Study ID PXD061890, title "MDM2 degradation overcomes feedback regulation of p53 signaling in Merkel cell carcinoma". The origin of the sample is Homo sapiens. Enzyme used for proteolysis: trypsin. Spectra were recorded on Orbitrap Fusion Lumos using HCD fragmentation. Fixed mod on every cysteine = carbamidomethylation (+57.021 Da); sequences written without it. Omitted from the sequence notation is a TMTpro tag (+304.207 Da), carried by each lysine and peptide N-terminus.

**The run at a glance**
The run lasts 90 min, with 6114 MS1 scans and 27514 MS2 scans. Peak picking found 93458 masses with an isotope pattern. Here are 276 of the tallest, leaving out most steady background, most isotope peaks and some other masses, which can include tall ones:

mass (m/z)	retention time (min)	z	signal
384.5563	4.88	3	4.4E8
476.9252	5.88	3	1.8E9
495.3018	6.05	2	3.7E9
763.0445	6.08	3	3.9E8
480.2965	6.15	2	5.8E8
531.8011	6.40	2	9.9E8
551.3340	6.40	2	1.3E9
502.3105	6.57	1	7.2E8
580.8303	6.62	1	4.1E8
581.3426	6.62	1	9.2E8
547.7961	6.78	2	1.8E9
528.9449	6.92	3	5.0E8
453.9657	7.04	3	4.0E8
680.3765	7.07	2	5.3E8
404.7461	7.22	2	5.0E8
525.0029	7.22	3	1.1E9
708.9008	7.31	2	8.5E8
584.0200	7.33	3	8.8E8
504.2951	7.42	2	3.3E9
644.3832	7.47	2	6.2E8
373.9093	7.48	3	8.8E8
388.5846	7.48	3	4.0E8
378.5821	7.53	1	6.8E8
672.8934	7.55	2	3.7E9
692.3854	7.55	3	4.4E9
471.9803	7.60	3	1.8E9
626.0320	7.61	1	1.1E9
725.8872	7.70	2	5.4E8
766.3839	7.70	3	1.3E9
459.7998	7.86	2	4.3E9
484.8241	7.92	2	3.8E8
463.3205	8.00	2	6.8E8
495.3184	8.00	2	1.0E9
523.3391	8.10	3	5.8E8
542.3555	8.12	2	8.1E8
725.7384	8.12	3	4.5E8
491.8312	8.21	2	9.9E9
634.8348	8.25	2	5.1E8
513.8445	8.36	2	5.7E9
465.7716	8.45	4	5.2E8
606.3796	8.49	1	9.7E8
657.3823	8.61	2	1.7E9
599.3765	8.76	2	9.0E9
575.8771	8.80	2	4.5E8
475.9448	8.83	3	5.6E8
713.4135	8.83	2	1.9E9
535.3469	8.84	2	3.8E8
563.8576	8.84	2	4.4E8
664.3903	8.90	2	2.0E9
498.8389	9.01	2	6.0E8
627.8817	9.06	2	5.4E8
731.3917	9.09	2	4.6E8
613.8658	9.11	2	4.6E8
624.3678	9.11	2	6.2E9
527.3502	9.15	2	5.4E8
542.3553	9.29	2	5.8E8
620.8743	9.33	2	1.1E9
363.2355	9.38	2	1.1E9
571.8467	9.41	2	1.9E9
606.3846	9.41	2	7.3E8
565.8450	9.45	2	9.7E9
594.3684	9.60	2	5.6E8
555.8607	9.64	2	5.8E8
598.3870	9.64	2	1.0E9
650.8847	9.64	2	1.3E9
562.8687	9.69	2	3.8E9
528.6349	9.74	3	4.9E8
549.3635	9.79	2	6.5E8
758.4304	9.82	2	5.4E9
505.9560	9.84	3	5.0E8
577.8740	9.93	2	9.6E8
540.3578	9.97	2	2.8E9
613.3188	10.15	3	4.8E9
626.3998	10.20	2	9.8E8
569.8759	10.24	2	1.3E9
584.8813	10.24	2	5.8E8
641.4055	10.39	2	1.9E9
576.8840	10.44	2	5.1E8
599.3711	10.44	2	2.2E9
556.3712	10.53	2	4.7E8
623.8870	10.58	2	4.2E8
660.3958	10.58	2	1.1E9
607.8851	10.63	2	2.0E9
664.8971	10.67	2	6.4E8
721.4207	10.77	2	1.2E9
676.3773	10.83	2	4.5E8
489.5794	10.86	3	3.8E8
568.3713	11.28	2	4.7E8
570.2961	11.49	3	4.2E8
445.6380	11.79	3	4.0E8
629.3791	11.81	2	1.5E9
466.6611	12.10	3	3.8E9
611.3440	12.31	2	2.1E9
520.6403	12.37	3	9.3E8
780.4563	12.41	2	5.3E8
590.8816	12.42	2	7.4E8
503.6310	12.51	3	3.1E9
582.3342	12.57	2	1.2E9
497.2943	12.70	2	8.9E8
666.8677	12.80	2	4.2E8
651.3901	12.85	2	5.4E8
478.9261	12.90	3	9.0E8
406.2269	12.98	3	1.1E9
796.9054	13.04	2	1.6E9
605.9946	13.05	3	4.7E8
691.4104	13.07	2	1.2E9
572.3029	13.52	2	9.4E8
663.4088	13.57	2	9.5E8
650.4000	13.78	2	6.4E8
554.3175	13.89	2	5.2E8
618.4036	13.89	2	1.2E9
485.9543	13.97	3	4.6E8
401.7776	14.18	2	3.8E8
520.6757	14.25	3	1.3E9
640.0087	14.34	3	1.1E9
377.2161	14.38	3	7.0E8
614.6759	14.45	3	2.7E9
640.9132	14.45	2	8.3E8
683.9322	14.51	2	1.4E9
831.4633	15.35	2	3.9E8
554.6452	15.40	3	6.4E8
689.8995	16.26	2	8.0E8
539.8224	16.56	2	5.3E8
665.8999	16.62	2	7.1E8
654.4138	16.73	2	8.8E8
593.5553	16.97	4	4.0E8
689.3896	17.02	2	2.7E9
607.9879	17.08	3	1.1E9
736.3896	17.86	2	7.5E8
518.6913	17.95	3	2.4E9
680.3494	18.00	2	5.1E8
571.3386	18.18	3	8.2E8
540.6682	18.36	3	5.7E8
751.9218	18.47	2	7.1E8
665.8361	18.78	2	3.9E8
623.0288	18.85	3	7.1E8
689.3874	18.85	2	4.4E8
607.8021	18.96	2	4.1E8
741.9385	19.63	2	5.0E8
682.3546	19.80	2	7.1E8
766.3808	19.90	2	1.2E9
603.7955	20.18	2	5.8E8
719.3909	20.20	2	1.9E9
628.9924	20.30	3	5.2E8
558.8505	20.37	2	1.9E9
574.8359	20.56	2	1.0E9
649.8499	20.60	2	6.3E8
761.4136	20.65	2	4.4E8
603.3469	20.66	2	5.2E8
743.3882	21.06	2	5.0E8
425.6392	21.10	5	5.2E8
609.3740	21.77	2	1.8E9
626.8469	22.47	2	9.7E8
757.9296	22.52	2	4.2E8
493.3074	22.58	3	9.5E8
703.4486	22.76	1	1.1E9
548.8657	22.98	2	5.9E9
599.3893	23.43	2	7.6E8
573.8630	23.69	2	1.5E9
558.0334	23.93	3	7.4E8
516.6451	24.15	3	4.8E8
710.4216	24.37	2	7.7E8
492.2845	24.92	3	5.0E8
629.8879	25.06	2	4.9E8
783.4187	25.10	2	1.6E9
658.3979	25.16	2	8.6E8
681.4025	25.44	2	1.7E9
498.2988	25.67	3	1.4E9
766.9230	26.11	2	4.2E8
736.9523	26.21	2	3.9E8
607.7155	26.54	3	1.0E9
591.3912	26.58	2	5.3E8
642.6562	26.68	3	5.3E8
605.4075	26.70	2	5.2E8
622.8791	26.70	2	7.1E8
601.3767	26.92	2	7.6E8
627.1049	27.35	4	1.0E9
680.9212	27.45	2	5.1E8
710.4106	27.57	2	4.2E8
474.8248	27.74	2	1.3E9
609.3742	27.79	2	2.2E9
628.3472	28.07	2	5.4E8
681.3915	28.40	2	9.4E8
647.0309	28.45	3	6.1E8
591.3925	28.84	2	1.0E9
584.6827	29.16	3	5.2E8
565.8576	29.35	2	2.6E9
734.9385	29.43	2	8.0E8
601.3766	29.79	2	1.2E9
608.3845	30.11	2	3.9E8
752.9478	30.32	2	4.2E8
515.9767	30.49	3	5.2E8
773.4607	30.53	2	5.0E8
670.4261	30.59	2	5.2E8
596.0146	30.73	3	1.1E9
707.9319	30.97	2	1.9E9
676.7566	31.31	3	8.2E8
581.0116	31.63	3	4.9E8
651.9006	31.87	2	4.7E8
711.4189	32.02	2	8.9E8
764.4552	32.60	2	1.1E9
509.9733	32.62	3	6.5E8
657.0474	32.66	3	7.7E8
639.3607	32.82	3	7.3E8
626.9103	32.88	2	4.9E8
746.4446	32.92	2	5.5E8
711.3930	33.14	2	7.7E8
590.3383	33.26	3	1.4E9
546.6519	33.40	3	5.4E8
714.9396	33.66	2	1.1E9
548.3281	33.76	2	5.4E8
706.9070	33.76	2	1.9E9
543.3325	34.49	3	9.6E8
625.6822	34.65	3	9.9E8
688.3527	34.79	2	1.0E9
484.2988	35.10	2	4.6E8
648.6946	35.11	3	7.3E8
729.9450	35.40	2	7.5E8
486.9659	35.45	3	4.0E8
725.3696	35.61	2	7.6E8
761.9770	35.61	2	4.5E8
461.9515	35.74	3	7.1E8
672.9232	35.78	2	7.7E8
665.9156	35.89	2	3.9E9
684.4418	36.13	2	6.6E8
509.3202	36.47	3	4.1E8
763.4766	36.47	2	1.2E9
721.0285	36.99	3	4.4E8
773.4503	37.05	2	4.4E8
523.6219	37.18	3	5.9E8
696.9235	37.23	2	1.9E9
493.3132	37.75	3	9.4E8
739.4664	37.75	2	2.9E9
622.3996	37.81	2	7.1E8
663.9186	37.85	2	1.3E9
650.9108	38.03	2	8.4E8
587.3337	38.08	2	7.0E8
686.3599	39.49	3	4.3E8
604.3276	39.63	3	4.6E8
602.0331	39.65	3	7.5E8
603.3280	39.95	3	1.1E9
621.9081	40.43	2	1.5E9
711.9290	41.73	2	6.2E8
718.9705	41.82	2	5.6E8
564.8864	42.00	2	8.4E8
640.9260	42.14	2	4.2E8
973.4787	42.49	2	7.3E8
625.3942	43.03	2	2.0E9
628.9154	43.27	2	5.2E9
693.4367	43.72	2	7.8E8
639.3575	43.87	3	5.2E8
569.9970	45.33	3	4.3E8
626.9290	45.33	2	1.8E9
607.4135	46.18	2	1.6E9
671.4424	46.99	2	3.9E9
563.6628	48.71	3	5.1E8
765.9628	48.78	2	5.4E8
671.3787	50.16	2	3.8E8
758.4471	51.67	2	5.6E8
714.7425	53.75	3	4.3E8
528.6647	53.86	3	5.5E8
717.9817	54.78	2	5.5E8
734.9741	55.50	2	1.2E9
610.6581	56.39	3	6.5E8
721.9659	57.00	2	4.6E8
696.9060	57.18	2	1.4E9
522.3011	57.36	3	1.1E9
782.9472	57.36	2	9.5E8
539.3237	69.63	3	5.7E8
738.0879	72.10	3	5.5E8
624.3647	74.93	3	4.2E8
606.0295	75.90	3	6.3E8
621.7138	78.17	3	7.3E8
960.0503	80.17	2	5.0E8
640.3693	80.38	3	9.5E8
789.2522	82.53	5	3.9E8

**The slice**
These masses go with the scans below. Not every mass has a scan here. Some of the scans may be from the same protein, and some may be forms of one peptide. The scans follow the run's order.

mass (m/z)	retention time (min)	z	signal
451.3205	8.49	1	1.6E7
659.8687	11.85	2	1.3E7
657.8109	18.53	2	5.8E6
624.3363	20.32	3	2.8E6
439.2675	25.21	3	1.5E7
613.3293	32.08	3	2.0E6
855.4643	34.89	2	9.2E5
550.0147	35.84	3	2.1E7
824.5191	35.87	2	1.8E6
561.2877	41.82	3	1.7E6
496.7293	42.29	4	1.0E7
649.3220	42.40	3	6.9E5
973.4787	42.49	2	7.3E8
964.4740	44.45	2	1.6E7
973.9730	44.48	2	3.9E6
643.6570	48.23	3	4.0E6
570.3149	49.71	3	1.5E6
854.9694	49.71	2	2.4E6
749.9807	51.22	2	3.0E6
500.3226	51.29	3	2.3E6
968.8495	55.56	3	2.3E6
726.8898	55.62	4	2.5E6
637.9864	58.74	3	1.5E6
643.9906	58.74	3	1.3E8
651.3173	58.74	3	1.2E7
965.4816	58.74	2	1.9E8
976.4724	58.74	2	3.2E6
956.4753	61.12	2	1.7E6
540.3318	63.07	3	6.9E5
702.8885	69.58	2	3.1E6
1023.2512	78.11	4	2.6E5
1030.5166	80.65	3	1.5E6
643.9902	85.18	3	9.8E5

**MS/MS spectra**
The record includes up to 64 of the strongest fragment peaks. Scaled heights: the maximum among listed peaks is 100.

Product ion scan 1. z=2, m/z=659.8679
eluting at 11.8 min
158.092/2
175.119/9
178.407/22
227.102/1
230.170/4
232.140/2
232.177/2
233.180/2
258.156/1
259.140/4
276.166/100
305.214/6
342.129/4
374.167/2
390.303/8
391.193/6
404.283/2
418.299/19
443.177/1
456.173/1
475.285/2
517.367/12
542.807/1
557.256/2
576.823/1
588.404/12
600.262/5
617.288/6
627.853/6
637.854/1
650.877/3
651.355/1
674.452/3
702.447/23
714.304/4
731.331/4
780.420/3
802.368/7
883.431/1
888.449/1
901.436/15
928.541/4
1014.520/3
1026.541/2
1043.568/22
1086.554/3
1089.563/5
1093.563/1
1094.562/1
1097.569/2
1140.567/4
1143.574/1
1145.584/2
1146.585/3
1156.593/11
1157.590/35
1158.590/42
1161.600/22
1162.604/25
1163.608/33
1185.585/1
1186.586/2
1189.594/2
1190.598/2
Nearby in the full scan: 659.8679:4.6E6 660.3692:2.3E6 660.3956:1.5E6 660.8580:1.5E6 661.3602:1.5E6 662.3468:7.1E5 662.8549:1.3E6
Best candidate: IVANPEDTR
Probability correct: 99%
Marked peaks:
158.092,y1-NH3
175.119,y1
227.102,int. PE
258.156,y2-H2O
259.140,y2-NH3
276.166,y2
305.214,cleaved tag
342.129,int. PED
374.167,y3-NH3
390.303,a1
391.193,y3
418.299,b1
443.177,int. PEDT
456.173,int. NPED
517.367,b2
588.404,b3
600.262,y5-NH3
617.288,y5
651.355,precursor-NH3 2+
674.452,a4
702.447,b4
714.304,y6-NH3
731.331,y6
802.368,y7
883.431,y8-H2O
901.436,y8
928.541,b6
1026.541,b7-NH3
1043.568,b7

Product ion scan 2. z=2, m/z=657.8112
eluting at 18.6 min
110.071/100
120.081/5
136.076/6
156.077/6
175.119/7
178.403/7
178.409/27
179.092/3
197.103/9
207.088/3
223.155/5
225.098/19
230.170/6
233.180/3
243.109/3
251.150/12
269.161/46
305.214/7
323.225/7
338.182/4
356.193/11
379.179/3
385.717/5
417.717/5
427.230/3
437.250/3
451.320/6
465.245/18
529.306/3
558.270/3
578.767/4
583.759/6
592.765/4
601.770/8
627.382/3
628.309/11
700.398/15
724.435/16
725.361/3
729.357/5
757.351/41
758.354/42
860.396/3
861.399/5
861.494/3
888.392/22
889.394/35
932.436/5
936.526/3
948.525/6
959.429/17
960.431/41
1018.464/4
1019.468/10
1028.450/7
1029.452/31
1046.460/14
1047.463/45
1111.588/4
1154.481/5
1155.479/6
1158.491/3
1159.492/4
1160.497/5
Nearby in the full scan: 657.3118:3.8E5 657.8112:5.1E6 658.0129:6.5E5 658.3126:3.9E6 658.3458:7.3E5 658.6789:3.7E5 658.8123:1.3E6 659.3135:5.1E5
Best candidate: CYEMASHL
Probability correct: 99%
Marked peaks:
110.071,H immonium
136.076,Y immonium
251.150,y2-H2O
269.161,y2
305.214,cleaved tag
338.182,y3-H2O
356.193,y3
427.230,y4
437.250,a1
465.245,b1
558.270,y5
628.309,b2
729.357,a3
757.351,b3
860.396,a4
888.392,b4
959.429,b5
1018.464,a6
1028.450,b6-H2O
1046.460,b6

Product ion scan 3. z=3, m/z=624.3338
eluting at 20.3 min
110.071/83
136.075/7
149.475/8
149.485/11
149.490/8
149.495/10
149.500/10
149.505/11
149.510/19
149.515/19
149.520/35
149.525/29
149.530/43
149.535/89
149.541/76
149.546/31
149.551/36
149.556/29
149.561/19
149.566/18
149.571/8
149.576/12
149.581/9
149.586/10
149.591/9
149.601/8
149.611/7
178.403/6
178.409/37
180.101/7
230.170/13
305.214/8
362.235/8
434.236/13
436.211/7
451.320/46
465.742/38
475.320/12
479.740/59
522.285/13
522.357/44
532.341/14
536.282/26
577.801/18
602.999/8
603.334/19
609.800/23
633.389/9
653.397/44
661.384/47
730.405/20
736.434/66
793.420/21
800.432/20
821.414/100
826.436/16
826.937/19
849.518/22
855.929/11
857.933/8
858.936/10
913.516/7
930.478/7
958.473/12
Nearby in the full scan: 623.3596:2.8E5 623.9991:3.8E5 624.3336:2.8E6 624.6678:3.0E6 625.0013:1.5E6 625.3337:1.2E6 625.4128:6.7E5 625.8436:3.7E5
Best candidate: GLGECHLM[Oxidation]MAK
Probability correct: 99%
Marked peaks:
110.071,H immonium
305.214,cleaved tag
362.235,b1
451.320,y1
475.320,b2
479.740,b6 2+
522.357,y2
532.341,b3
536.282,b7 2+
602.999,precursor-CH4SO 3+
609.800,b8 2+
633.389,a4
653.397,y3
661.384,b4
736.434,y4-CH4SO
793.420,a5
800.432,y4
821.414,b5
849.518,y5-CH4SO
913.516,y5
930.478,a6
958.473,b6

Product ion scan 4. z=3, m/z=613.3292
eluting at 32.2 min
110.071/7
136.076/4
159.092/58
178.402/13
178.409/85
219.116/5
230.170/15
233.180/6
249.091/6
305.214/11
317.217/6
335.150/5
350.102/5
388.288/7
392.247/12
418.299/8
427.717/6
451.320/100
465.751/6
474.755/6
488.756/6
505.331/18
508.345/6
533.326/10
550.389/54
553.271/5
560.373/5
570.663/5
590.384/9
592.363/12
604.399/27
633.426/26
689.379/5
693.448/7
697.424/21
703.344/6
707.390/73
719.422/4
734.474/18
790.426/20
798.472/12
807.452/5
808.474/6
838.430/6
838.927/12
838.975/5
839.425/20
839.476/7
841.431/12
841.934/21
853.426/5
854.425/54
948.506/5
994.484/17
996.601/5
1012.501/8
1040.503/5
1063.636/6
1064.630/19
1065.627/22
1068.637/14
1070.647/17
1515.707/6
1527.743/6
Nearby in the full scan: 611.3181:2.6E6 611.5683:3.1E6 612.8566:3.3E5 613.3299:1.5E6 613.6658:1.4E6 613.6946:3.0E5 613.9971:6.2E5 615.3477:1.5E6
Best candidate: SISDM[Oxidation]WTM[Oxidation]VK
Probability correct: 99%
Marked peaks:
159.092,W immonium
249.091,int. TM[Oxidation]
305.214,cleaved tag
350.102,int. SDM[Oxidation]
392.247,b1
451.320,y1
505.331,b2
550.389,y2
592.363,b3
633.426,y3-CH4SO
689.379,b4-H2O
697.424,y3
707.390,b4
734.474,y4-CH4SO
790.426,b5-CH4SO
798.472,y4
854.425,b5
1040.503,b6

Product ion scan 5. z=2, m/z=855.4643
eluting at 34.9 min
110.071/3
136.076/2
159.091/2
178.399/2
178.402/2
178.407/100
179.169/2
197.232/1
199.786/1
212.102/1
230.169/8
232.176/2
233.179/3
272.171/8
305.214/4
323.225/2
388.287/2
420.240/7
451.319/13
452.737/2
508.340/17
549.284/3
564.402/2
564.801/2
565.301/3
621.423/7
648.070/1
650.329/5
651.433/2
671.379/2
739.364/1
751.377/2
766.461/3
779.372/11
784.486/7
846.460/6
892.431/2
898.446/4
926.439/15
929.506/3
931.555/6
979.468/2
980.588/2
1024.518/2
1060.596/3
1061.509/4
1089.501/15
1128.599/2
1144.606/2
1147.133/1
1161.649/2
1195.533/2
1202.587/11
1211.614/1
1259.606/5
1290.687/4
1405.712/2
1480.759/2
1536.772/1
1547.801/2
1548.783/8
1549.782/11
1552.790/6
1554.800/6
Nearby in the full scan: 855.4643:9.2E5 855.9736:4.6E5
Best candidate: DETEFYLGK
Probability correct: 99%
Marked peaks:
136.076,Y immonium
305.214,cleaved tag
420.240,b1
451.319,y1
508.340,y2
549.284,b2
621.423,y3
650.329,b3
751.377,a4
779.372,b4
784.486,y4
846.460,precursor-H2O 2+
898.446,a5
926.439,b5
931.555,y5
1060.596,y6
1061.509,a6
1089.501,b6
1161.649,y7
1202.587,b7
1259.606,b8
1290.687,y8

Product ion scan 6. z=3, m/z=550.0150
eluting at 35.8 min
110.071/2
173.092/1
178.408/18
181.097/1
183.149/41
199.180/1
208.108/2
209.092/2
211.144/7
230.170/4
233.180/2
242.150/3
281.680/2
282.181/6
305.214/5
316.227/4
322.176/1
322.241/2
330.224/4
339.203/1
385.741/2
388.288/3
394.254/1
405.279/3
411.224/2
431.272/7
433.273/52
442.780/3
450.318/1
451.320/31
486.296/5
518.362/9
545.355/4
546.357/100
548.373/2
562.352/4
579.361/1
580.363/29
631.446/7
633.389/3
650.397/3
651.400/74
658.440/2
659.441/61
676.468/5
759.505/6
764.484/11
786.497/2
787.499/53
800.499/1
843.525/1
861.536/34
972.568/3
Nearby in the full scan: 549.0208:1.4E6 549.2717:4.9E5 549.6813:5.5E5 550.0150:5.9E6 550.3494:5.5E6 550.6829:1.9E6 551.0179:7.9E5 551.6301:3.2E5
Best candidate: QLIQPIAEK
Probability correct: 99%
Marked peaks:
183.149,int. PI-CO
211.144,int. PI
242.150,int. IQ
281.680,y2-H2O 2+
282.181,int. PIA
305.214,cleaved tag
339.203,int. IQP
405.279,a1
411.224,int. PIAE
431.272,y5 2+
433.273,b1
451.320,y1
486.296,y6-H2O 2+
518.362,a2
546.357,b2
562.352,y2-H2O
580.363,y2
631.446,a3
633.389,y3-H2O
651.400,y3
659.441,b3
759.505,a4
764.484,y4
787.499,b4
843.525,y5-H2O
861.536,y5
972.568,y6-NH3

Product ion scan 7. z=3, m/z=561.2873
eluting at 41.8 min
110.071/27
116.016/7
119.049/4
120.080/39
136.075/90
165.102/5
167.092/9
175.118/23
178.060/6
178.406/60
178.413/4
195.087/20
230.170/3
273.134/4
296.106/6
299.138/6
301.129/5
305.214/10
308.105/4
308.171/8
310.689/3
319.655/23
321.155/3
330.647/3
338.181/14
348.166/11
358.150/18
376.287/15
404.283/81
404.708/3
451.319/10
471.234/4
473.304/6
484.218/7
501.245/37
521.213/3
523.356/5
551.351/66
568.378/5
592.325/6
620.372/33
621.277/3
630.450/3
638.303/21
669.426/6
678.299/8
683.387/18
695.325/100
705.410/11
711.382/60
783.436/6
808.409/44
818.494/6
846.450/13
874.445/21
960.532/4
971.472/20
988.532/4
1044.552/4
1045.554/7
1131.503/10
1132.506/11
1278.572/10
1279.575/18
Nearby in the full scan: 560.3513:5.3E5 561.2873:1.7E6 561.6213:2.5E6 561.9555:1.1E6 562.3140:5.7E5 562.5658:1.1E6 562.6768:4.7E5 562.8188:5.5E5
Best candidate: VFCYLGHYYR
Probability correct: 99%
Marked peaks:
110.071,H immonium
120.080,F immonium
136.075,Y immonium
167.092,int. GH-CO
175.118,y1
195.087,int. GH
273.134,int. HY-CO
301.129,int. HY
305.214,cleaved tag
308.105,int. FC
308.171,int. LGH
319.655,y4 2+
321.155,y2-NH3
338.181,y2
348.166,y5 2+
358.150,int. GHY
376.287,a1
404.283,b1
404.708,y6 2+
471.234,int. YLGH
484.218,y3-NH3
501.245,y3
521.213,int. GHYY
523.356,a2
551.351,b2
621.277,y4-NH3
638.303,y4
678.299,y5-NH3
683.387,a3
695.325,y5
711.382,b3
808.409,y6
846.450,a4
874.445,b4
971.472,y7
1044.552,b6
1131.503,y8
1132.506,y8 M+1
1278.572,y9

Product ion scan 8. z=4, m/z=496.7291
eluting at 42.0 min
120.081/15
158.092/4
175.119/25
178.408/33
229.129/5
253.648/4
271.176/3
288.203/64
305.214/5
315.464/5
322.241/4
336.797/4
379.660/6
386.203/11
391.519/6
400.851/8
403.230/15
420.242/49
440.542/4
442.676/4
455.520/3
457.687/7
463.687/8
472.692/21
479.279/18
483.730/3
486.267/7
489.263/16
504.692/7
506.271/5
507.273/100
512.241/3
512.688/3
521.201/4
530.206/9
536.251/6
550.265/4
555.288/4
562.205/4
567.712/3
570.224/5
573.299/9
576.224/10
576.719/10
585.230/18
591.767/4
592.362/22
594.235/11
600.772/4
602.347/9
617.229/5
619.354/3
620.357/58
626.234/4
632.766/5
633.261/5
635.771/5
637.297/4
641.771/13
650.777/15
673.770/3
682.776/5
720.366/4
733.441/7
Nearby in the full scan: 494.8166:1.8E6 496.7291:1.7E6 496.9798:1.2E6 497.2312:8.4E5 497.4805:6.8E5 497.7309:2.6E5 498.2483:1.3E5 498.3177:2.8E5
Best candidate: DSLLQDGEFSM[Oxidation]DLR with a calcium ion in place of two protons (+37.947 Da) (unlocalised)
Probability correct: 90%
Marked peaks:
120.081,F immonium
158.092,y1-NH3
175.119,y1
271.176,y2-NH3
288.203,y2
305.214,cleaved tag
386.203,y3-NH3
403.230,y3
420.242,b1
472.692,y8-CH4SO 2+
479.279,a2
486.267,y4-CH4SO
489.263,b2-H2O
504.692,y8 2+
507.273,b2
530.206,y9-CH4SO 2+
550.265,y4
562.205,y9 2+
573.299,y5-CH4SO
592.362,a3
594.235,y10-CH4SO 2+
602.347,b3-H2O
617.229,y10-H2O 2+
620.357,b3
626.234,y10 2+
637.297,y5
650.777,y11-CH4SO 2+
673.770,y11-H2O 2+
682.776,y11 2+
720.366,y6-CH4SO
733.441,b4

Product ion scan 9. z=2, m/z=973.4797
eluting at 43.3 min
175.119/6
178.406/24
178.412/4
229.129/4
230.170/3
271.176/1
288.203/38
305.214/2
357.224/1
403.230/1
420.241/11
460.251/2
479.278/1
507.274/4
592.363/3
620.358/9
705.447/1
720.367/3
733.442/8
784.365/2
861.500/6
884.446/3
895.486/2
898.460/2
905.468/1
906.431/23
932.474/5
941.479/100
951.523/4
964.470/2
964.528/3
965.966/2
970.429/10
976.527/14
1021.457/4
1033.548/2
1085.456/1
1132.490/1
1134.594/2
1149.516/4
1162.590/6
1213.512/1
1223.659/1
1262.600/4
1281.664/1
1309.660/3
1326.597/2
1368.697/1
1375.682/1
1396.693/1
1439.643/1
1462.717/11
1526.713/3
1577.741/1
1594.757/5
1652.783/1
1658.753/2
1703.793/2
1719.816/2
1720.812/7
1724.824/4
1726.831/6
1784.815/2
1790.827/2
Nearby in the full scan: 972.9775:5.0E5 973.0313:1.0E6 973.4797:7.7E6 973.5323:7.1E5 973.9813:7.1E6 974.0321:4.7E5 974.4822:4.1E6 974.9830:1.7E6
Relative to scan 8, the neutral mass is about 37.94 Da lighter. The peaks in common include scan 8's b1, b2, b3, b4, y1, y2 and y3.
Best candidate: DSLLQDGEFSM[Oxidation]DLR
Probability correct: 99%
Marked peaks:
175.119,y1
271.176,y2-NH3
288.203,y2
305.214,cleaved tag
403.230,y3
420.241,b1
479.278,a2
507.274,b2
592.363,a3
620.358,b3
705.447,a4
720.367,y6-CH4SO
733.442,b4
784.365,y6
861.500,b5
906.431,y8-CH4SO
941.479,precursor-CH4SO 2+
964.470,precursor-H2O 2+
970.429,y8
976.527,b6
1021.457,y9-CH4SO
1033.548,b7
1085.456,y9
1134.594,a8
1149.516,y10-CH4SO
1162.590,b8
1213.512,y10
1262.600,y11-CH4SO
1281.664,a9
1309.660,b9
1326.597,y11
1368.697,a10
1375.682,y12-CH4SO
1396.693,b10
1462.717,y13-CH4SO
1526.713,y13
1594.757,b12-CH4SO
1658.753,b12

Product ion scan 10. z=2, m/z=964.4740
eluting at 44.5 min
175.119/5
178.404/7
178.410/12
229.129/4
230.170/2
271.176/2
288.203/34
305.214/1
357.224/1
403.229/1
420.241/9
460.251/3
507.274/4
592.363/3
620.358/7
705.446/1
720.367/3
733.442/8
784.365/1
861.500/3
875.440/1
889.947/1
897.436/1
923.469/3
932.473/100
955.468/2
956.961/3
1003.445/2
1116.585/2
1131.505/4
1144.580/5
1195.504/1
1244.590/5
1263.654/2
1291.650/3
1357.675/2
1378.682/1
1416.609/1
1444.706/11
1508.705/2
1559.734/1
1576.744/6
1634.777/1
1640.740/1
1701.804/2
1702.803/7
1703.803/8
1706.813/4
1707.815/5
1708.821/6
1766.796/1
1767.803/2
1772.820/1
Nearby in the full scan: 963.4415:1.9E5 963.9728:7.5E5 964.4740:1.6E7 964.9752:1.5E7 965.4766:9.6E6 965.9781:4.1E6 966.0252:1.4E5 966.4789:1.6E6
Relative to scan 9, the neutral mass is about 18.01 Da lighter. Recurring here: that scan's b2, b3, b4, b5, y1, y2, y3 and y6. Shifted by that mass: that scan's b8 to 1144.580, b9 to 1291.650, b10 to 1378.682, b12 to 1640.740, y10 to 1195.504.
Best candidate: DSLLQD[Dehydrated]GEFSM[Oxidation]DLR
Probability correct: 55%
Runners-up: DSLLQDGE[Dehydrated]FSM[Oxidation]DLR (prob. 35%)
The site of the modification is ambiguous.
Marked peaks under the best match:
175.119,y1
271.176,y2-NH3
288.203,y2
305.214,cleaved tag
403.229,y3
420.241,b1
507.274,b2
592.363,a3
620.358,b3
705.446,a4
720.367,y6-CH4SO
733.442,b4
784.365,y6
861.500,b5
932.473,precursor-CH4SO 2+
955.468,precursor-H2O 2+
1003.445,y9-CH4SO
1116.585,a8
1131.505,y10-CH4SO
1144.580,b8
1195.504,y10
1244.590,y11-CH4SO
1263.654,a9
1291.650,b9
1357.675,y12-CH4SO
1378.682,b10
1444.706,y13-CH4SO
1508.705,y13
1576.744,b12-CH4SO
1640.740,b12

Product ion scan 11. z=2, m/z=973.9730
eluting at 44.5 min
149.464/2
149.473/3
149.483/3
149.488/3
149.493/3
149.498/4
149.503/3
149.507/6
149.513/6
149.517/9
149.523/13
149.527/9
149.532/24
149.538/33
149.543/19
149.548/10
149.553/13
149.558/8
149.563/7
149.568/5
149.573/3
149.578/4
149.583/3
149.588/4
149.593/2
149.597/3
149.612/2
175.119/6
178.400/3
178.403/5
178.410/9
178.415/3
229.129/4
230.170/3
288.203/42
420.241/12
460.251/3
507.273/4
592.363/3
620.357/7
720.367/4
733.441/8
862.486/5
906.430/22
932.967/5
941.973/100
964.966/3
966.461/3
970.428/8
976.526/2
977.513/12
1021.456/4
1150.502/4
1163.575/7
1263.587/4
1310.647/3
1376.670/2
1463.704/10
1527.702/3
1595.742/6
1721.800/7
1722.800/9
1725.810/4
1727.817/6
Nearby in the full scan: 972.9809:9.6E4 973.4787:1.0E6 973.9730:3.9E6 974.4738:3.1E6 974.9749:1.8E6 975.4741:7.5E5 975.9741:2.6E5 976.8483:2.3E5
Compared with scan 9, this peptide measures about 0.99 Da heavier. Shared peaks include scan 9's b1, b2, b3, b4, y1, y2 and y8. Moved by the same mass: that scan's b5 to 862.486, b6 to 977.513, b8 to 1163.575, b9 to 1310.647, y13 to 1527.702.
Best candidate: DSLLQ[Deamidated]DGEFSM[Oxidation]DLR
Probability correct: 99%
Marked peaks:
175.119,y1
288.203,y2
420.241,b1
507.273,b2
592.363,a3
620.357,b3
720.367,y6-CH4SO
733.441,b4
862.486,b5
906.430,y8-CH4SO
941.973,precursor-CH4SO 2+
964.966,precursor-H2O 2+
970.428,y8
977.513,b6
1021.456,y9-CH4SO
1150.502,y10-CH4SO
1163.575,b8
1263.587,y11-CH4SO
1310.647,b9
1376.670,y12-CH4SO
1463.704,y13-CH4SO
1527.702,y13
1595.742,b12-CH4SO

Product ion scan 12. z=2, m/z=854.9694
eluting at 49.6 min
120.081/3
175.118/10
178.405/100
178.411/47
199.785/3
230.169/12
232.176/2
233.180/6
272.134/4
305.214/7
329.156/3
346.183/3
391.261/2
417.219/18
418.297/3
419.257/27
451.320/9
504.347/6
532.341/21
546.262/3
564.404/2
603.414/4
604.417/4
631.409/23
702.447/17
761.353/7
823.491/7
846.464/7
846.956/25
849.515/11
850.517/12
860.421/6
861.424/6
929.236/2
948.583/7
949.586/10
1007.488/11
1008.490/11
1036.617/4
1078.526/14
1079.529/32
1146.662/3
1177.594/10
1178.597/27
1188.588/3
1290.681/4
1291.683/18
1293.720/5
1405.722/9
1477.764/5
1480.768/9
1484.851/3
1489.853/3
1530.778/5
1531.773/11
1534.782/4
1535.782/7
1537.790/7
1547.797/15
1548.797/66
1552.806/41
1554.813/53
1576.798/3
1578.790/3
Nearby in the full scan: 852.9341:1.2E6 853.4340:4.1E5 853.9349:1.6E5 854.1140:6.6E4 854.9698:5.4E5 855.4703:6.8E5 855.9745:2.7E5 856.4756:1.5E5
Best candidate: NLVAFVSQEAGNR
Probability correct: 99%
Marked peaks:
120.081,F immonium
175.118,y1
272.134,y2-NH3
305.214,cleaved tag
329.156,y3-NH3
346.183,y3
391.261,a1
417.219,y4
419.257,b1
504.347,a2
532.341,b2
546.262,y5
603.414,a3
631.409,b3
702.447,b4
761.353,y7
849.515,b5
850.517,b5 M+1
860.421,y8
948.583,b6
1007.488,y9
1008.490,y9 M+1
1078.526,y10
1177.594,y11
1290.681,y12

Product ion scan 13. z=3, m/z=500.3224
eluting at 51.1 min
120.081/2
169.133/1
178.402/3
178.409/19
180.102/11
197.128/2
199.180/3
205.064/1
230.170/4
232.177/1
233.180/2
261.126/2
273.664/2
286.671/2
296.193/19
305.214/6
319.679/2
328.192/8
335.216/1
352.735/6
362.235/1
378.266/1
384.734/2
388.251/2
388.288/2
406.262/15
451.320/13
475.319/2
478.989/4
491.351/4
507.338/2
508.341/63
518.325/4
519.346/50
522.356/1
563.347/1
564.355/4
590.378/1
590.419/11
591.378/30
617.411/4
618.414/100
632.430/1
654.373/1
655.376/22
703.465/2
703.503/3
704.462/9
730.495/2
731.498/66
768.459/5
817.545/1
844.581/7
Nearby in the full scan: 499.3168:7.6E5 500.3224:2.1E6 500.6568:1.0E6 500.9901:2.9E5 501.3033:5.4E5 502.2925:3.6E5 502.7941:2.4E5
Best candidate: TLVLLM[Oxidation]GK
Probability correct: 99%
Marked peaks:
205.064,int. M[Oxidation]G
261.126,int. LM[Oxidation]
296.193,y3-CH4SO 2+
305.214,cleaved tag
319.679,y3-NH3 2+
328.192,y3 2+
352.735,y4-CH4SO 2+
378.266,a1
384.734,y4 2+
406.262,b1
451.320,y1
478.989,precursor-CH4SO 3+
491.351,a2
508.341,y2
519.346,b2
590.419,a3
591.378,y3-CH4SO
618.414,b3
655.376,y3
703.503,a4
704.462,y4-CH4SO
731.498,b4
768.459,y4
817.545,y5-CH4SO
844.581,b5

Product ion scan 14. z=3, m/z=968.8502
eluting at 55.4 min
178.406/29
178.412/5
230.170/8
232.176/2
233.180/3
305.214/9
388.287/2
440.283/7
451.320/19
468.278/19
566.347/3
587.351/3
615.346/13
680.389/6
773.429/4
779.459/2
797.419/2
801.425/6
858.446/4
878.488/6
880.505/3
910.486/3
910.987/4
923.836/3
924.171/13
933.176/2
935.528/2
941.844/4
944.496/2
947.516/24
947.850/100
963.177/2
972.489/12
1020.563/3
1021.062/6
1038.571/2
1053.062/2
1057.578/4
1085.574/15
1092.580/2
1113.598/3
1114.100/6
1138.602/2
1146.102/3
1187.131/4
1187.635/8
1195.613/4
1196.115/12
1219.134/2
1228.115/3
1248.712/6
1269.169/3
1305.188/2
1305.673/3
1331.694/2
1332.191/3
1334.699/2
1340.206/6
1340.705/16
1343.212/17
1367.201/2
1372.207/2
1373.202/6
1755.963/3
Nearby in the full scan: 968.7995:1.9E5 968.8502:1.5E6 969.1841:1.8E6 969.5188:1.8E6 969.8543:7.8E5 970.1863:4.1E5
Best candidate: YFWGNLPGM[Oxidation]NRPLASTVNDK
Probability correct: 99%
Marked peaks:
305.214,cleaved tag
440.283,a1
451.320,y1
468.278,b1
566.347,y2
587.351,a2
615.346,b2
680.389,y3
773.429,a3
779.459,y4
801.425,b3
858.446,b4
878.488,y14-CH4SO 2+
880.505,y5
910.486,y14 2+
910.987,y14 2+ M+1
944.496,a5
947.516,precursor-CH4SO 3+
963.177,precursor-NH3 3+
972.489,b5
1020.563,y7-H2O
1038.571,y7
1057.578,a6
1085.574,b6
1187.131,y19-CH4SO 2+
1187.635,y19-CH4SO 2+ M+1
1219.134,y19 2+
1248.712,y9
1755.963,y14-CH4SO

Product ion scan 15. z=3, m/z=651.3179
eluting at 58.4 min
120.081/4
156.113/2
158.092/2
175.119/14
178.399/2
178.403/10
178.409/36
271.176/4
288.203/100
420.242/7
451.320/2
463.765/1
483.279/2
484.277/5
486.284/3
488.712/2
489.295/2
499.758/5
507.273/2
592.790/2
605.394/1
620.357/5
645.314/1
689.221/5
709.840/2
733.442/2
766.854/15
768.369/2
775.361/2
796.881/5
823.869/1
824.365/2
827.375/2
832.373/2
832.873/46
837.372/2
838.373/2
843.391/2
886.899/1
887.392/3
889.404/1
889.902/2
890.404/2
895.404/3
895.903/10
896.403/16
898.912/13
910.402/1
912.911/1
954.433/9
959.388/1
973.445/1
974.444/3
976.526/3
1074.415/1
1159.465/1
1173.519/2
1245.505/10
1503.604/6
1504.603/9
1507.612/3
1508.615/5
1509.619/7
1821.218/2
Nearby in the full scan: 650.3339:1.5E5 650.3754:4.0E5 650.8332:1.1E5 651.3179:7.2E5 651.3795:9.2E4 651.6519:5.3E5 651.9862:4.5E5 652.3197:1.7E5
Against scan 9, the neutral mass is about 5.99 Da heavier. The peaks in common include that scan's b1, b2, b3, b4, y1 and y2.
Best candidate: DSLLQDGEFSMDLR + a sodium ion in place of a proton (+21.982 Da) (site open)
Probability correct: 90%
Marked peaks:
120.081,F immonium
158.092,y1-NH3
175.119,y1
271.176,y2-NH3
288.203,y2
420.242,b1
507.273,b2
620.357,b3
645.314,precursor-H2O 3+
733.442,b4
766.854,y13 2+
768.369,y6
954.433,y8
1074.415,y9-NH3

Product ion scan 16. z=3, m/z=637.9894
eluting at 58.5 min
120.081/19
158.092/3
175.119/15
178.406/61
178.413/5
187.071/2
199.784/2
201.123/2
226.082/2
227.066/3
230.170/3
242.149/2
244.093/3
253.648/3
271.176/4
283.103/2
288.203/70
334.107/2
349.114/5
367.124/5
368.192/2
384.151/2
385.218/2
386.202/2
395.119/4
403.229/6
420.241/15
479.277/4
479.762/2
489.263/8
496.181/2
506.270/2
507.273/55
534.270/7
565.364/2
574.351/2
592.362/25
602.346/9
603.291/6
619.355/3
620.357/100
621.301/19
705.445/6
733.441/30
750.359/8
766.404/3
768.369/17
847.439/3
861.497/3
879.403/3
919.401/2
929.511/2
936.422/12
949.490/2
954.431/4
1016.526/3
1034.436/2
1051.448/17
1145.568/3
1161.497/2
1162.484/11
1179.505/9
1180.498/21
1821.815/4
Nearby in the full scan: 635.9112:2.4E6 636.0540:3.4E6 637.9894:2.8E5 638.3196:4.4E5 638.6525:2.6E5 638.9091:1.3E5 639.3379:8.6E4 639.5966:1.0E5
Compared with scan 9, this peptide measures about 34.00 Da lighter. The peaks in common include that scan's b1, b2, b3, b4, b5, y1, y2 and y3. Moved by the same mass: scan 9's y8 to 936.422, y9 to 1051.448, y10 to 1179.505.
Best candidate: DSLLQDGE[Dehydrated]FSMDLR
Probability correct: 70%
Runners-up: DSLLQD[Dehydrated]GEFSMDLR (prob. 20%)
The site of the modification is ambiguous.
Marked peaks under the best match:
120.081,F immonium
158.092,y1-NH3
175.119,y1
201.123,int. SL
242.149,int. LQ
244.093,int. QD
271.176,y2-NH3
288.203,y2
334.107,int. SMD
385.218,y3-H2O
386.202,y3-NH3
403.229,y3
420.241,b1
479.277,a2
489.263,b2-H2O
507.273,b2
534.270,y4
592.362,a3
602.346,b3-H2O
603.291,y5-H2O
620.357,b3
621.301,y5
705.445,a4
733.441,b4
750.359,y6-H2O
768.369,y6
861.497,b5
879.403,y7
919.401,y8-NH3
936.422,y8
1016.526,b7-NH3
1051.448,y9
1161.497,y10-H2O
1162.484,y10-NH3
1179.505,y10

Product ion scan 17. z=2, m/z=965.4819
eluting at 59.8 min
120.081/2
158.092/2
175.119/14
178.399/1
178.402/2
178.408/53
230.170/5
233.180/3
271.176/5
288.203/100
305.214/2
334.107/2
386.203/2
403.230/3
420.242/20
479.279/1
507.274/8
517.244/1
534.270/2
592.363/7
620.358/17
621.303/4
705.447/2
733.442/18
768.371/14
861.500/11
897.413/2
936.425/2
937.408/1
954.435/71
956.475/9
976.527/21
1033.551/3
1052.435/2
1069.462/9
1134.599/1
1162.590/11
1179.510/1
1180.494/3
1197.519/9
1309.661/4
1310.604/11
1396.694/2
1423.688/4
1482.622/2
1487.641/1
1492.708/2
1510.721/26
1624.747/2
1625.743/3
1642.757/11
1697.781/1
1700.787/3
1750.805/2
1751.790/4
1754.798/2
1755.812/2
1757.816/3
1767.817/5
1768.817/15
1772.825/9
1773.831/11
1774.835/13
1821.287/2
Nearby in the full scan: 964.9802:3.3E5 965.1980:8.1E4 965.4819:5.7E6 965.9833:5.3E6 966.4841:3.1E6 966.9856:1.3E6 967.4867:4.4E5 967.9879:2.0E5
Relative to scan 9, this peptide measures about 16.00 Da lighter. Recurring here: that scan's b6, b7, b8, b9, b10, y1, y2 and y3. Moved by the same mass: that scan's b12 to 1642.757, y6 to 768.371, y8 to 954.435, y9 to 1069.462, y10 to 1197.519.
Best candidate: DSLLQDGEFSMDLR
Probability correct: 99%
Marked peaks:
120.081,F immonium
158.092,y1-NH3
175.119,y1
271.176,y2-NH3
288.203,y2
305.214,cleaved tag
334.107,int. SMD
386.203,y3-NH3
403.230,y3
420.242,b1
479.279,a2
507.274,b2
517.244,y4-NH3
534.270,y4
592.363,a3
620.358,b3
621.303,y5
705.447,a4
733.442,b4
768.371,y6
861.500,b5
897.413,y7
936.425,y8-H2O
937.408,y8-NH3
954.435,y8
956.475,precursor-H2O 2+
976.527,b6
1033.551,b7
1052.435,y9-NH3
1069.462,y9
1134.599,a8
1162.590,b8
1179.510,y10-H2O
1180.494,y10-NH3
1197.519,y10
1309.661,b9
1310.604,y11
1396.694,b10
1423.688,y12
1492.708,y13-H2O
1510.721,y13
1624.747,b12-H2O
1625.743,b12-NH3
1642.757,b12

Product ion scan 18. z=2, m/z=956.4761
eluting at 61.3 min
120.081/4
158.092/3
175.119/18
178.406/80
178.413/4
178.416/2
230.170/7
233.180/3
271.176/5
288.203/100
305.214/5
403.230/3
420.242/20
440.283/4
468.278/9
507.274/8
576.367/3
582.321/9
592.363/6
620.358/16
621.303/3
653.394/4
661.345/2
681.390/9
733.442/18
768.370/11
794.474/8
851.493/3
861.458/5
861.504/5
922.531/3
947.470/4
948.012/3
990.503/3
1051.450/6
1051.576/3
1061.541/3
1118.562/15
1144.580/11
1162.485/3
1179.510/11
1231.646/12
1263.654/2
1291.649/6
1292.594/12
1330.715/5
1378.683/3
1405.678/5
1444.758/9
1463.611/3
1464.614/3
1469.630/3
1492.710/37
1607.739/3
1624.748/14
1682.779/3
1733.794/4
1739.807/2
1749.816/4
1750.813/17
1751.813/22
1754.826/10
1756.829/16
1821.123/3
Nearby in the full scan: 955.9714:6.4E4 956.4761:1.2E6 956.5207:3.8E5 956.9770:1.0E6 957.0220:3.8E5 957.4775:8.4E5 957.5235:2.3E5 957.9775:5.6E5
Relative to scan 17, the neutral mass is about 18.01 Da lighter. The peaks in common include scan 17's b3, b4, b5, y1, y2, y3, y5 and y6. Shifted by that mass: scan 17's b8 to 1144.580, b9 to 1291.649, b10 to 1378.683, b12 to 1624.748, y9 to 1051.450.
Best candidate: DSLLQD[Dehydrated]GEFSMDLR
Probability correct: 55%
Runners-up: DSLLQDGE[Dehydrated]FSMDLR (prob. 35%)
The site of the modification is ambiguous.
Marked peaks under the best match:
120.081,F immonium
158.092,y1-NH3
175.119,y1
271.176,y2-NH3
288.203,y2
305.214,cleaved tag
403.230,y3
420.242,b1
507.274,b2
592.363,a3
620.358,b3
621.303,y5
733.442,b4
768.370,y6
861.504,b5
947.470,precursor-H2O 2+
1051.450,y9
1144.580,b8
1162.485,y10-NH3
1179.510,y10
1263.654,a9
1291.649,b9
1292.594,y11
1378.683,b10
1405.678,y12
1492.710,y13
1624.748,b12

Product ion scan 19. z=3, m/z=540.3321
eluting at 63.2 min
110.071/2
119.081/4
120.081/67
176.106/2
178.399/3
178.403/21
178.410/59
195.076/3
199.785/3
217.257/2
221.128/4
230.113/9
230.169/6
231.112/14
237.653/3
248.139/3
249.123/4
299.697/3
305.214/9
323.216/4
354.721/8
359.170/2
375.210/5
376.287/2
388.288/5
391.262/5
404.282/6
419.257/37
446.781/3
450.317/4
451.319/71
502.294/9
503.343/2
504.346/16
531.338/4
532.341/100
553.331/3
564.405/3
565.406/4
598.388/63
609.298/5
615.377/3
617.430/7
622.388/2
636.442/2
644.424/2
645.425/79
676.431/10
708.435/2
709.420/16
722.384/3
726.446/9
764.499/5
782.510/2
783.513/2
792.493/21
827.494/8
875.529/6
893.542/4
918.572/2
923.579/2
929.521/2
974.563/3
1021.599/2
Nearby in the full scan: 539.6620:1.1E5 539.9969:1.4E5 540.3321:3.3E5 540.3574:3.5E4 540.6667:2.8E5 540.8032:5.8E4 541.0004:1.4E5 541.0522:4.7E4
Best candidate: NILFTQFK
Probability correct: 99%
Marked peaks:
120.081,F immonium
221.128,int. FT-CO
230.113,int. TQ
231.112,int. FT-H2O
249.123,int. FT
299.697,y2 2+
305.214,cleaved tag
391.262,a1
419.257,b1
451.319,y1
504.346,a2
532.341,b2
598.388,y2
617.430,a3
645.425,b3
708.435,y3-H2O
709.420,y3-NH3
726.446,y3
764.499,a4
792.493,b4
827.494,y4
875.529,b5-H2O
893.542,b5
974.563,y5
1021.599,b6

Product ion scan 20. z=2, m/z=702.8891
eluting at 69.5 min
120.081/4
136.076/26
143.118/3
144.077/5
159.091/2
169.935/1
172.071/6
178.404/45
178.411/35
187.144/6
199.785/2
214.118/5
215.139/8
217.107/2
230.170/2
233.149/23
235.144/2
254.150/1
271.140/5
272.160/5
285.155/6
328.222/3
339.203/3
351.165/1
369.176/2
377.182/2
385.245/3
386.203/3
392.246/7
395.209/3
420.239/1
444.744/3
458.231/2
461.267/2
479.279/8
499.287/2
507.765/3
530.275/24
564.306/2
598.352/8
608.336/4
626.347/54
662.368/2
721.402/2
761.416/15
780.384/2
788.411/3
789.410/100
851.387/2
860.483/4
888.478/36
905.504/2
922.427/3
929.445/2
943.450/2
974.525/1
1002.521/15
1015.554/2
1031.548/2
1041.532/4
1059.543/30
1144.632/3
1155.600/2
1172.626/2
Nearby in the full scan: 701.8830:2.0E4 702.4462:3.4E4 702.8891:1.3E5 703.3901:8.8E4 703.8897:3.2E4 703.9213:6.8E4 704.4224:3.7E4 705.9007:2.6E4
Best candidate: SSFYVNGLTL
Probability correct: 99%
Marked peaks:
120.081,F immonium
136.076,Y immonium
144.077,int. NG-CO
172.071,int. NG
214.118,int. VN
215.139,y2-H2O
233.149,y2
254.150,int. GLT-H2O
271.140,int. VNG
272.160,int. GLT
285.155,int. NGL
328.222,y3-H2O
377.182,int. YVN
385.245,y4-H2O
386.203,int. NGLT
392.246,b1
461.267,b2-H2O
479.279,b2
499.287,y5-H2O
598.352,a3
608.336,b3-H2O
626.347,b3
761.416,y7-H2O
789.410,b4
860.483,a5
888.478,b5
974.525,a6
1002.521,b6
1031.548,a7
1041.532,b7-H2O
1059.543,b7
1144.632,a8
1155.600,b8-NH3
1172.626,b8

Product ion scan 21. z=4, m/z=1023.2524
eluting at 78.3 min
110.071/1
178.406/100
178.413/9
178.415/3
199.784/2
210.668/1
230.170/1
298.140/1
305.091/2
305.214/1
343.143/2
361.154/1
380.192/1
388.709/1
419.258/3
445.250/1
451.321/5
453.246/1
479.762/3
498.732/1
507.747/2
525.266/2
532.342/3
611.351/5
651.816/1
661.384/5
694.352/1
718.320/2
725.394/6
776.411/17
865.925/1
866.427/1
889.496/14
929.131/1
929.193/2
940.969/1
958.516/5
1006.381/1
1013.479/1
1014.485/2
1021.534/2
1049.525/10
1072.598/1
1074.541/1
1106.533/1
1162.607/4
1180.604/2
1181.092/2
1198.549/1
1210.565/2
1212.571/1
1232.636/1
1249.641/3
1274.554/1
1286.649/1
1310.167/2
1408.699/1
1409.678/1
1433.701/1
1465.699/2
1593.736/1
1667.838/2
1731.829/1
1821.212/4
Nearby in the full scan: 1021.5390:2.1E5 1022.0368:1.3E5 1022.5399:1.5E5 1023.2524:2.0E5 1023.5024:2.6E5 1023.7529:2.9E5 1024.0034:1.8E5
Best candidate: NIEDICISCGSLNVTLEHPLFVGGM[Oxidation]CQNCK
Probability correct: 99%
Marked peaks:
110.071,H immonium
305.091,int. SCG
305.214,cleaved tag
343.143,int. CIS-H2O
361.154,int. CIS
380.192,int. LEH
419.258,b1
451.321,y1
498.732,y5-NH3 2+
532.342,b2
611.351,y2
661.384,b3
725.394,y3
776.411,b4
865.925,y12 2+
866.427,y12 2+ M+1
889.496,b5
1013.479,y5
1014.485,y24 3+
1021.534,a6
1049.525,b6
1162.607,b7
1210.565,y8-CH4SO
1249.641,b8
1274.554,y8
1409.678,b9

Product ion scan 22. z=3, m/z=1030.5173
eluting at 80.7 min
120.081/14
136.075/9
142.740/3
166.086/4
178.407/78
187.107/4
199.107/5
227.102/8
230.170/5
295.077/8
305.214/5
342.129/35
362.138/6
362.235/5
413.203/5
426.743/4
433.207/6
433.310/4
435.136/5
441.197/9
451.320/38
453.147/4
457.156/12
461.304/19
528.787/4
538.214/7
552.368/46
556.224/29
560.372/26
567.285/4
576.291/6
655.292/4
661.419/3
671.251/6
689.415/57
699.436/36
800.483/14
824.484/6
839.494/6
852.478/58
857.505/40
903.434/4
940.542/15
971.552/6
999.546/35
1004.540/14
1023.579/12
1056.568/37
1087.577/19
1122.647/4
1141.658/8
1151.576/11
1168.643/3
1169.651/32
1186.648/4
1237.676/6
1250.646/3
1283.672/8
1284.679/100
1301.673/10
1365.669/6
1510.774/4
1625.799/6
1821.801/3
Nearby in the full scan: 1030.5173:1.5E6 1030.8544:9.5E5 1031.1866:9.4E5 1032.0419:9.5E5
Best candidate: GVVEYFGLDPEDVDVM[Oxidation]M[Oxidation]GTFTK
Probability correct: 99%
Marked peaks:
120.081,F immonium
136.075,Y immonium
199.107,int. PE-CO
227.102,int. PE
295.077,int. M[Oxidation]M[Oxidation]
305.214,cleaved tag
342.129,int. DPE
362.138,int. DVM[Oxidation]
362.235,b1
433.207,int. FGLD
433.310,a2
441.197,int. PEDV
451.320,y1
453.147,int. M[Oxidation]M[Oxidation]GT
457.156,int. DPED
461.304,b2
552.368,y2
556.224,int. PEDVD
560.372,b3
567.285,y7-H2O 2+
576.291,y7 2+
655.292,int. PEDVDV
661.419,a4
689.415,b4
699.436,y3
800.483,y4
824.484,a5
839.494,y5-H2O
852.478,b5
857.505,y5
903.434,y13 2+
940.542,y6-CH4SO
971.552,a6
999.546,b6
1004.540,y6
1056.568,b7
1087.577,y7-CH4SO
1141.658,a8
1151.576,y7
1169.651,b8
1186.648,y8-CH4SO
1250.646,y8
1284.679,b9
1301.673,y9-CH4SO
1365.669,y9
1510.774,b11
1625.799,b12

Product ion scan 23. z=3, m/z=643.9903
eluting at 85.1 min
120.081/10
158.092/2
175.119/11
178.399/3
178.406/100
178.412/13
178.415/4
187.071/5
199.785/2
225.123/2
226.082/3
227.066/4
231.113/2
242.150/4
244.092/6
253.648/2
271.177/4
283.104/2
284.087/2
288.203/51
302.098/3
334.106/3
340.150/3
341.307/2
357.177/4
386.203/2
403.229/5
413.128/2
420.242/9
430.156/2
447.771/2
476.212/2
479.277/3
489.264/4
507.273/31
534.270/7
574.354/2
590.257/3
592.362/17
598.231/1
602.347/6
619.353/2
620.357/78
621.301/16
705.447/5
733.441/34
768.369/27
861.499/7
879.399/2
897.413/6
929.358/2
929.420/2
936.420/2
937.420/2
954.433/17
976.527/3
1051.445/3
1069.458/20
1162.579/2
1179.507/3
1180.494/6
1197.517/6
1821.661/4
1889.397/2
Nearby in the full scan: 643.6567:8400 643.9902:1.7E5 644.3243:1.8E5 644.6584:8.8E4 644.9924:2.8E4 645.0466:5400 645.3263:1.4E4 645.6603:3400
Same neutral mass as scan 17, at another charge, but 25 min later. Recurring here: that scan's y3, y4, y5, y6, y7, y8, y9 and y10.
Best candidate: DSLLQDGEFSMDLR
Probability correct: 99%
Marked peaks:
120.081,F immonium
158.092,y1-NH3
175.119,y1
187.071,int. GE
242.150,int. LQ
244.092,int. QD
271.177,y2-NH3
284.087,int. DGE-H2O
288.203,y2
302.098,int. DGE
334.106,int. SMD
357.177,int. LQD
386.203,y3-NH3
403.229,y3
420.242,b1
430.156,int. QDGE
479.277,a2
489.264,b2-H2O
507.273,b2
534.270,y4
590.257,y10-H2O 2+
592.362,a3
602.347,b3-H2O
620.357,b3
621.301,y5
705.447,a4
733.441,b4
768.369,y6
861.499,b5
879.399,y7-H2O
897.413,y7
936.420,y8-H2O
937.420,y8-H2O M+1
954.433,y8
976.527,b6
1051.445,y9-H2O
1069.458,y9
1162.579,b8
1179.507,y10-H2O
1180.494,y10-NH3
1197.517,y10

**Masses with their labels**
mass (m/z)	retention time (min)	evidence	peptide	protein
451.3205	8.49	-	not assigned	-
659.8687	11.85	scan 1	IVANPEDTR	MRPS15
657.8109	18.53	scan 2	CYEMASHL	PFN1
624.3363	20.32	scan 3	GLGECHLM[Oxidation]MAK	SKIC3
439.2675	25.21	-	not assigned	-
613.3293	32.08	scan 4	SISDM[Oxidation]WTM[Oxidation]VK	NUP93
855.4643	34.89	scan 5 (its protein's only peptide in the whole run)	DETEFYLGK	RPL35A (rests on one peptide)
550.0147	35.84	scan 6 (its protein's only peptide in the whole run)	QLIQPIAEK	NXN (rests on one peptide)
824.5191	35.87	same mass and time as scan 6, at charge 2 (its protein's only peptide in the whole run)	QLIQPIAEK	NXN (rests on one peptide)
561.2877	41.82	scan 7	VFCYLGHYYR	SKIC3
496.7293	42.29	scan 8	DSLLQDGEFSM[Oxidation]DLR + a calcium ion in place of two protons (+37.947 Da) (site open)	PFN1
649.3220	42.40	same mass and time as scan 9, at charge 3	DSLLQDGEFSM[Oxidation]DLR	PFN1
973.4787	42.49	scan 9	DSLLQDGEFSM[Oxidation]DLR	PFN1
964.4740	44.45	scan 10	DSLLQD[Dehydrated]GEFSM[Oxidation]DLR (site uncertain)	PFN1
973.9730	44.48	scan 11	DSLLQ[Deamidated]DGEFSM[Oxidation]DLR	PFN1
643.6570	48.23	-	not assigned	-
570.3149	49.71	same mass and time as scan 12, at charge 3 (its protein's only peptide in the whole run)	NLVAFVSQEAGNR	PSMG3 (rests on one peptide)
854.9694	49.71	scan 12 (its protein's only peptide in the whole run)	NLVAFVSQEAGNR	PSMG3 (rests on one peptide)
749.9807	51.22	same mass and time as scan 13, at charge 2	TLVLLM[Oxidation]GK	PFN1
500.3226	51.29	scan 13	TLVLLM[Oxidation]GK	PFN1
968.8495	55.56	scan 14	YFWGNLPGM[Oxidation]NRPLASTVNDK	DNMT3A
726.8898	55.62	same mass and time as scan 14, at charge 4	YFWGNLPGM[Oxidation]NRPLASTVNDK	DNMT3A
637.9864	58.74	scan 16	DSLLQDGE[Dehydrated]FSMDLR (site uncertain)	PFN1
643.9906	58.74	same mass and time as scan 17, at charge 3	DSLLQDGEFSMDLR	PFN1
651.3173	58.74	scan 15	DSLLQDGEFSMDLR with a sodium ion in place of a proton (+21.982 Da) (unlocalised)	PFN1
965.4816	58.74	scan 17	DSLLQDGEFSMDLR	PFN1
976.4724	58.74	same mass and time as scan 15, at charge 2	DSLLQDGEFSMDLR and a sodium ion in place of a proton (+21.982 Da), position not fixed by the fragments	PFN1
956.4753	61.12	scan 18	DSLLQD[Dehydrated]GEFSMDLR (site uncertain)	PFN1
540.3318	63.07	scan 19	NILFTQFK	NUP93
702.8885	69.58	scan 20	SSFYVNGLTL	PFN1
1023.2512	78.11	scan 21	NIEDICISCGSLNVTLEHPLFVGGM[Oxidation]CQNCK	DNMT3A
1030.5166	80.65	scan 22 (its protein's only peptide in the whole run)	GVVEYFGLDPEDVDVM[Oxidation]M[Oxidation]GTFTK	SPTLC2 (rests on one peptide)
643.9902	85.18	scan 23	DSLLQDGEFSMDLR	PFN1

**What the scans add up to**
- Scans 2, 8, 9, 10, 11, 13, 15, 16, 17, 18, 20 and 23: 4 peptides of Profilin-1 (PFN1, P07737). These scans cover residues 57-66, 76-89, 109-116 and 128-135 of its 140 residues.
- Scans 3 and 7: 2 peptides of Superkiller complex protein 3 (SKIC3, Q6PGP7). These scans cover residues 495-504 and 671-681 of its 1564 residues.
- Scans 4 and 19: 2 peptides of Nuclear pore complex protein Nup93 (NUP93, Q8N1F7). These scans cover residues 219-228 and 754-761 of its 819 residues.
- Scans 14 and 21: 2 peptides of DNA (cytosine-5)-methyltransferase 3A (DNMT3A, Q9Y6K1). These scans cover residues 489-518 and 793-812 of its 912 residues.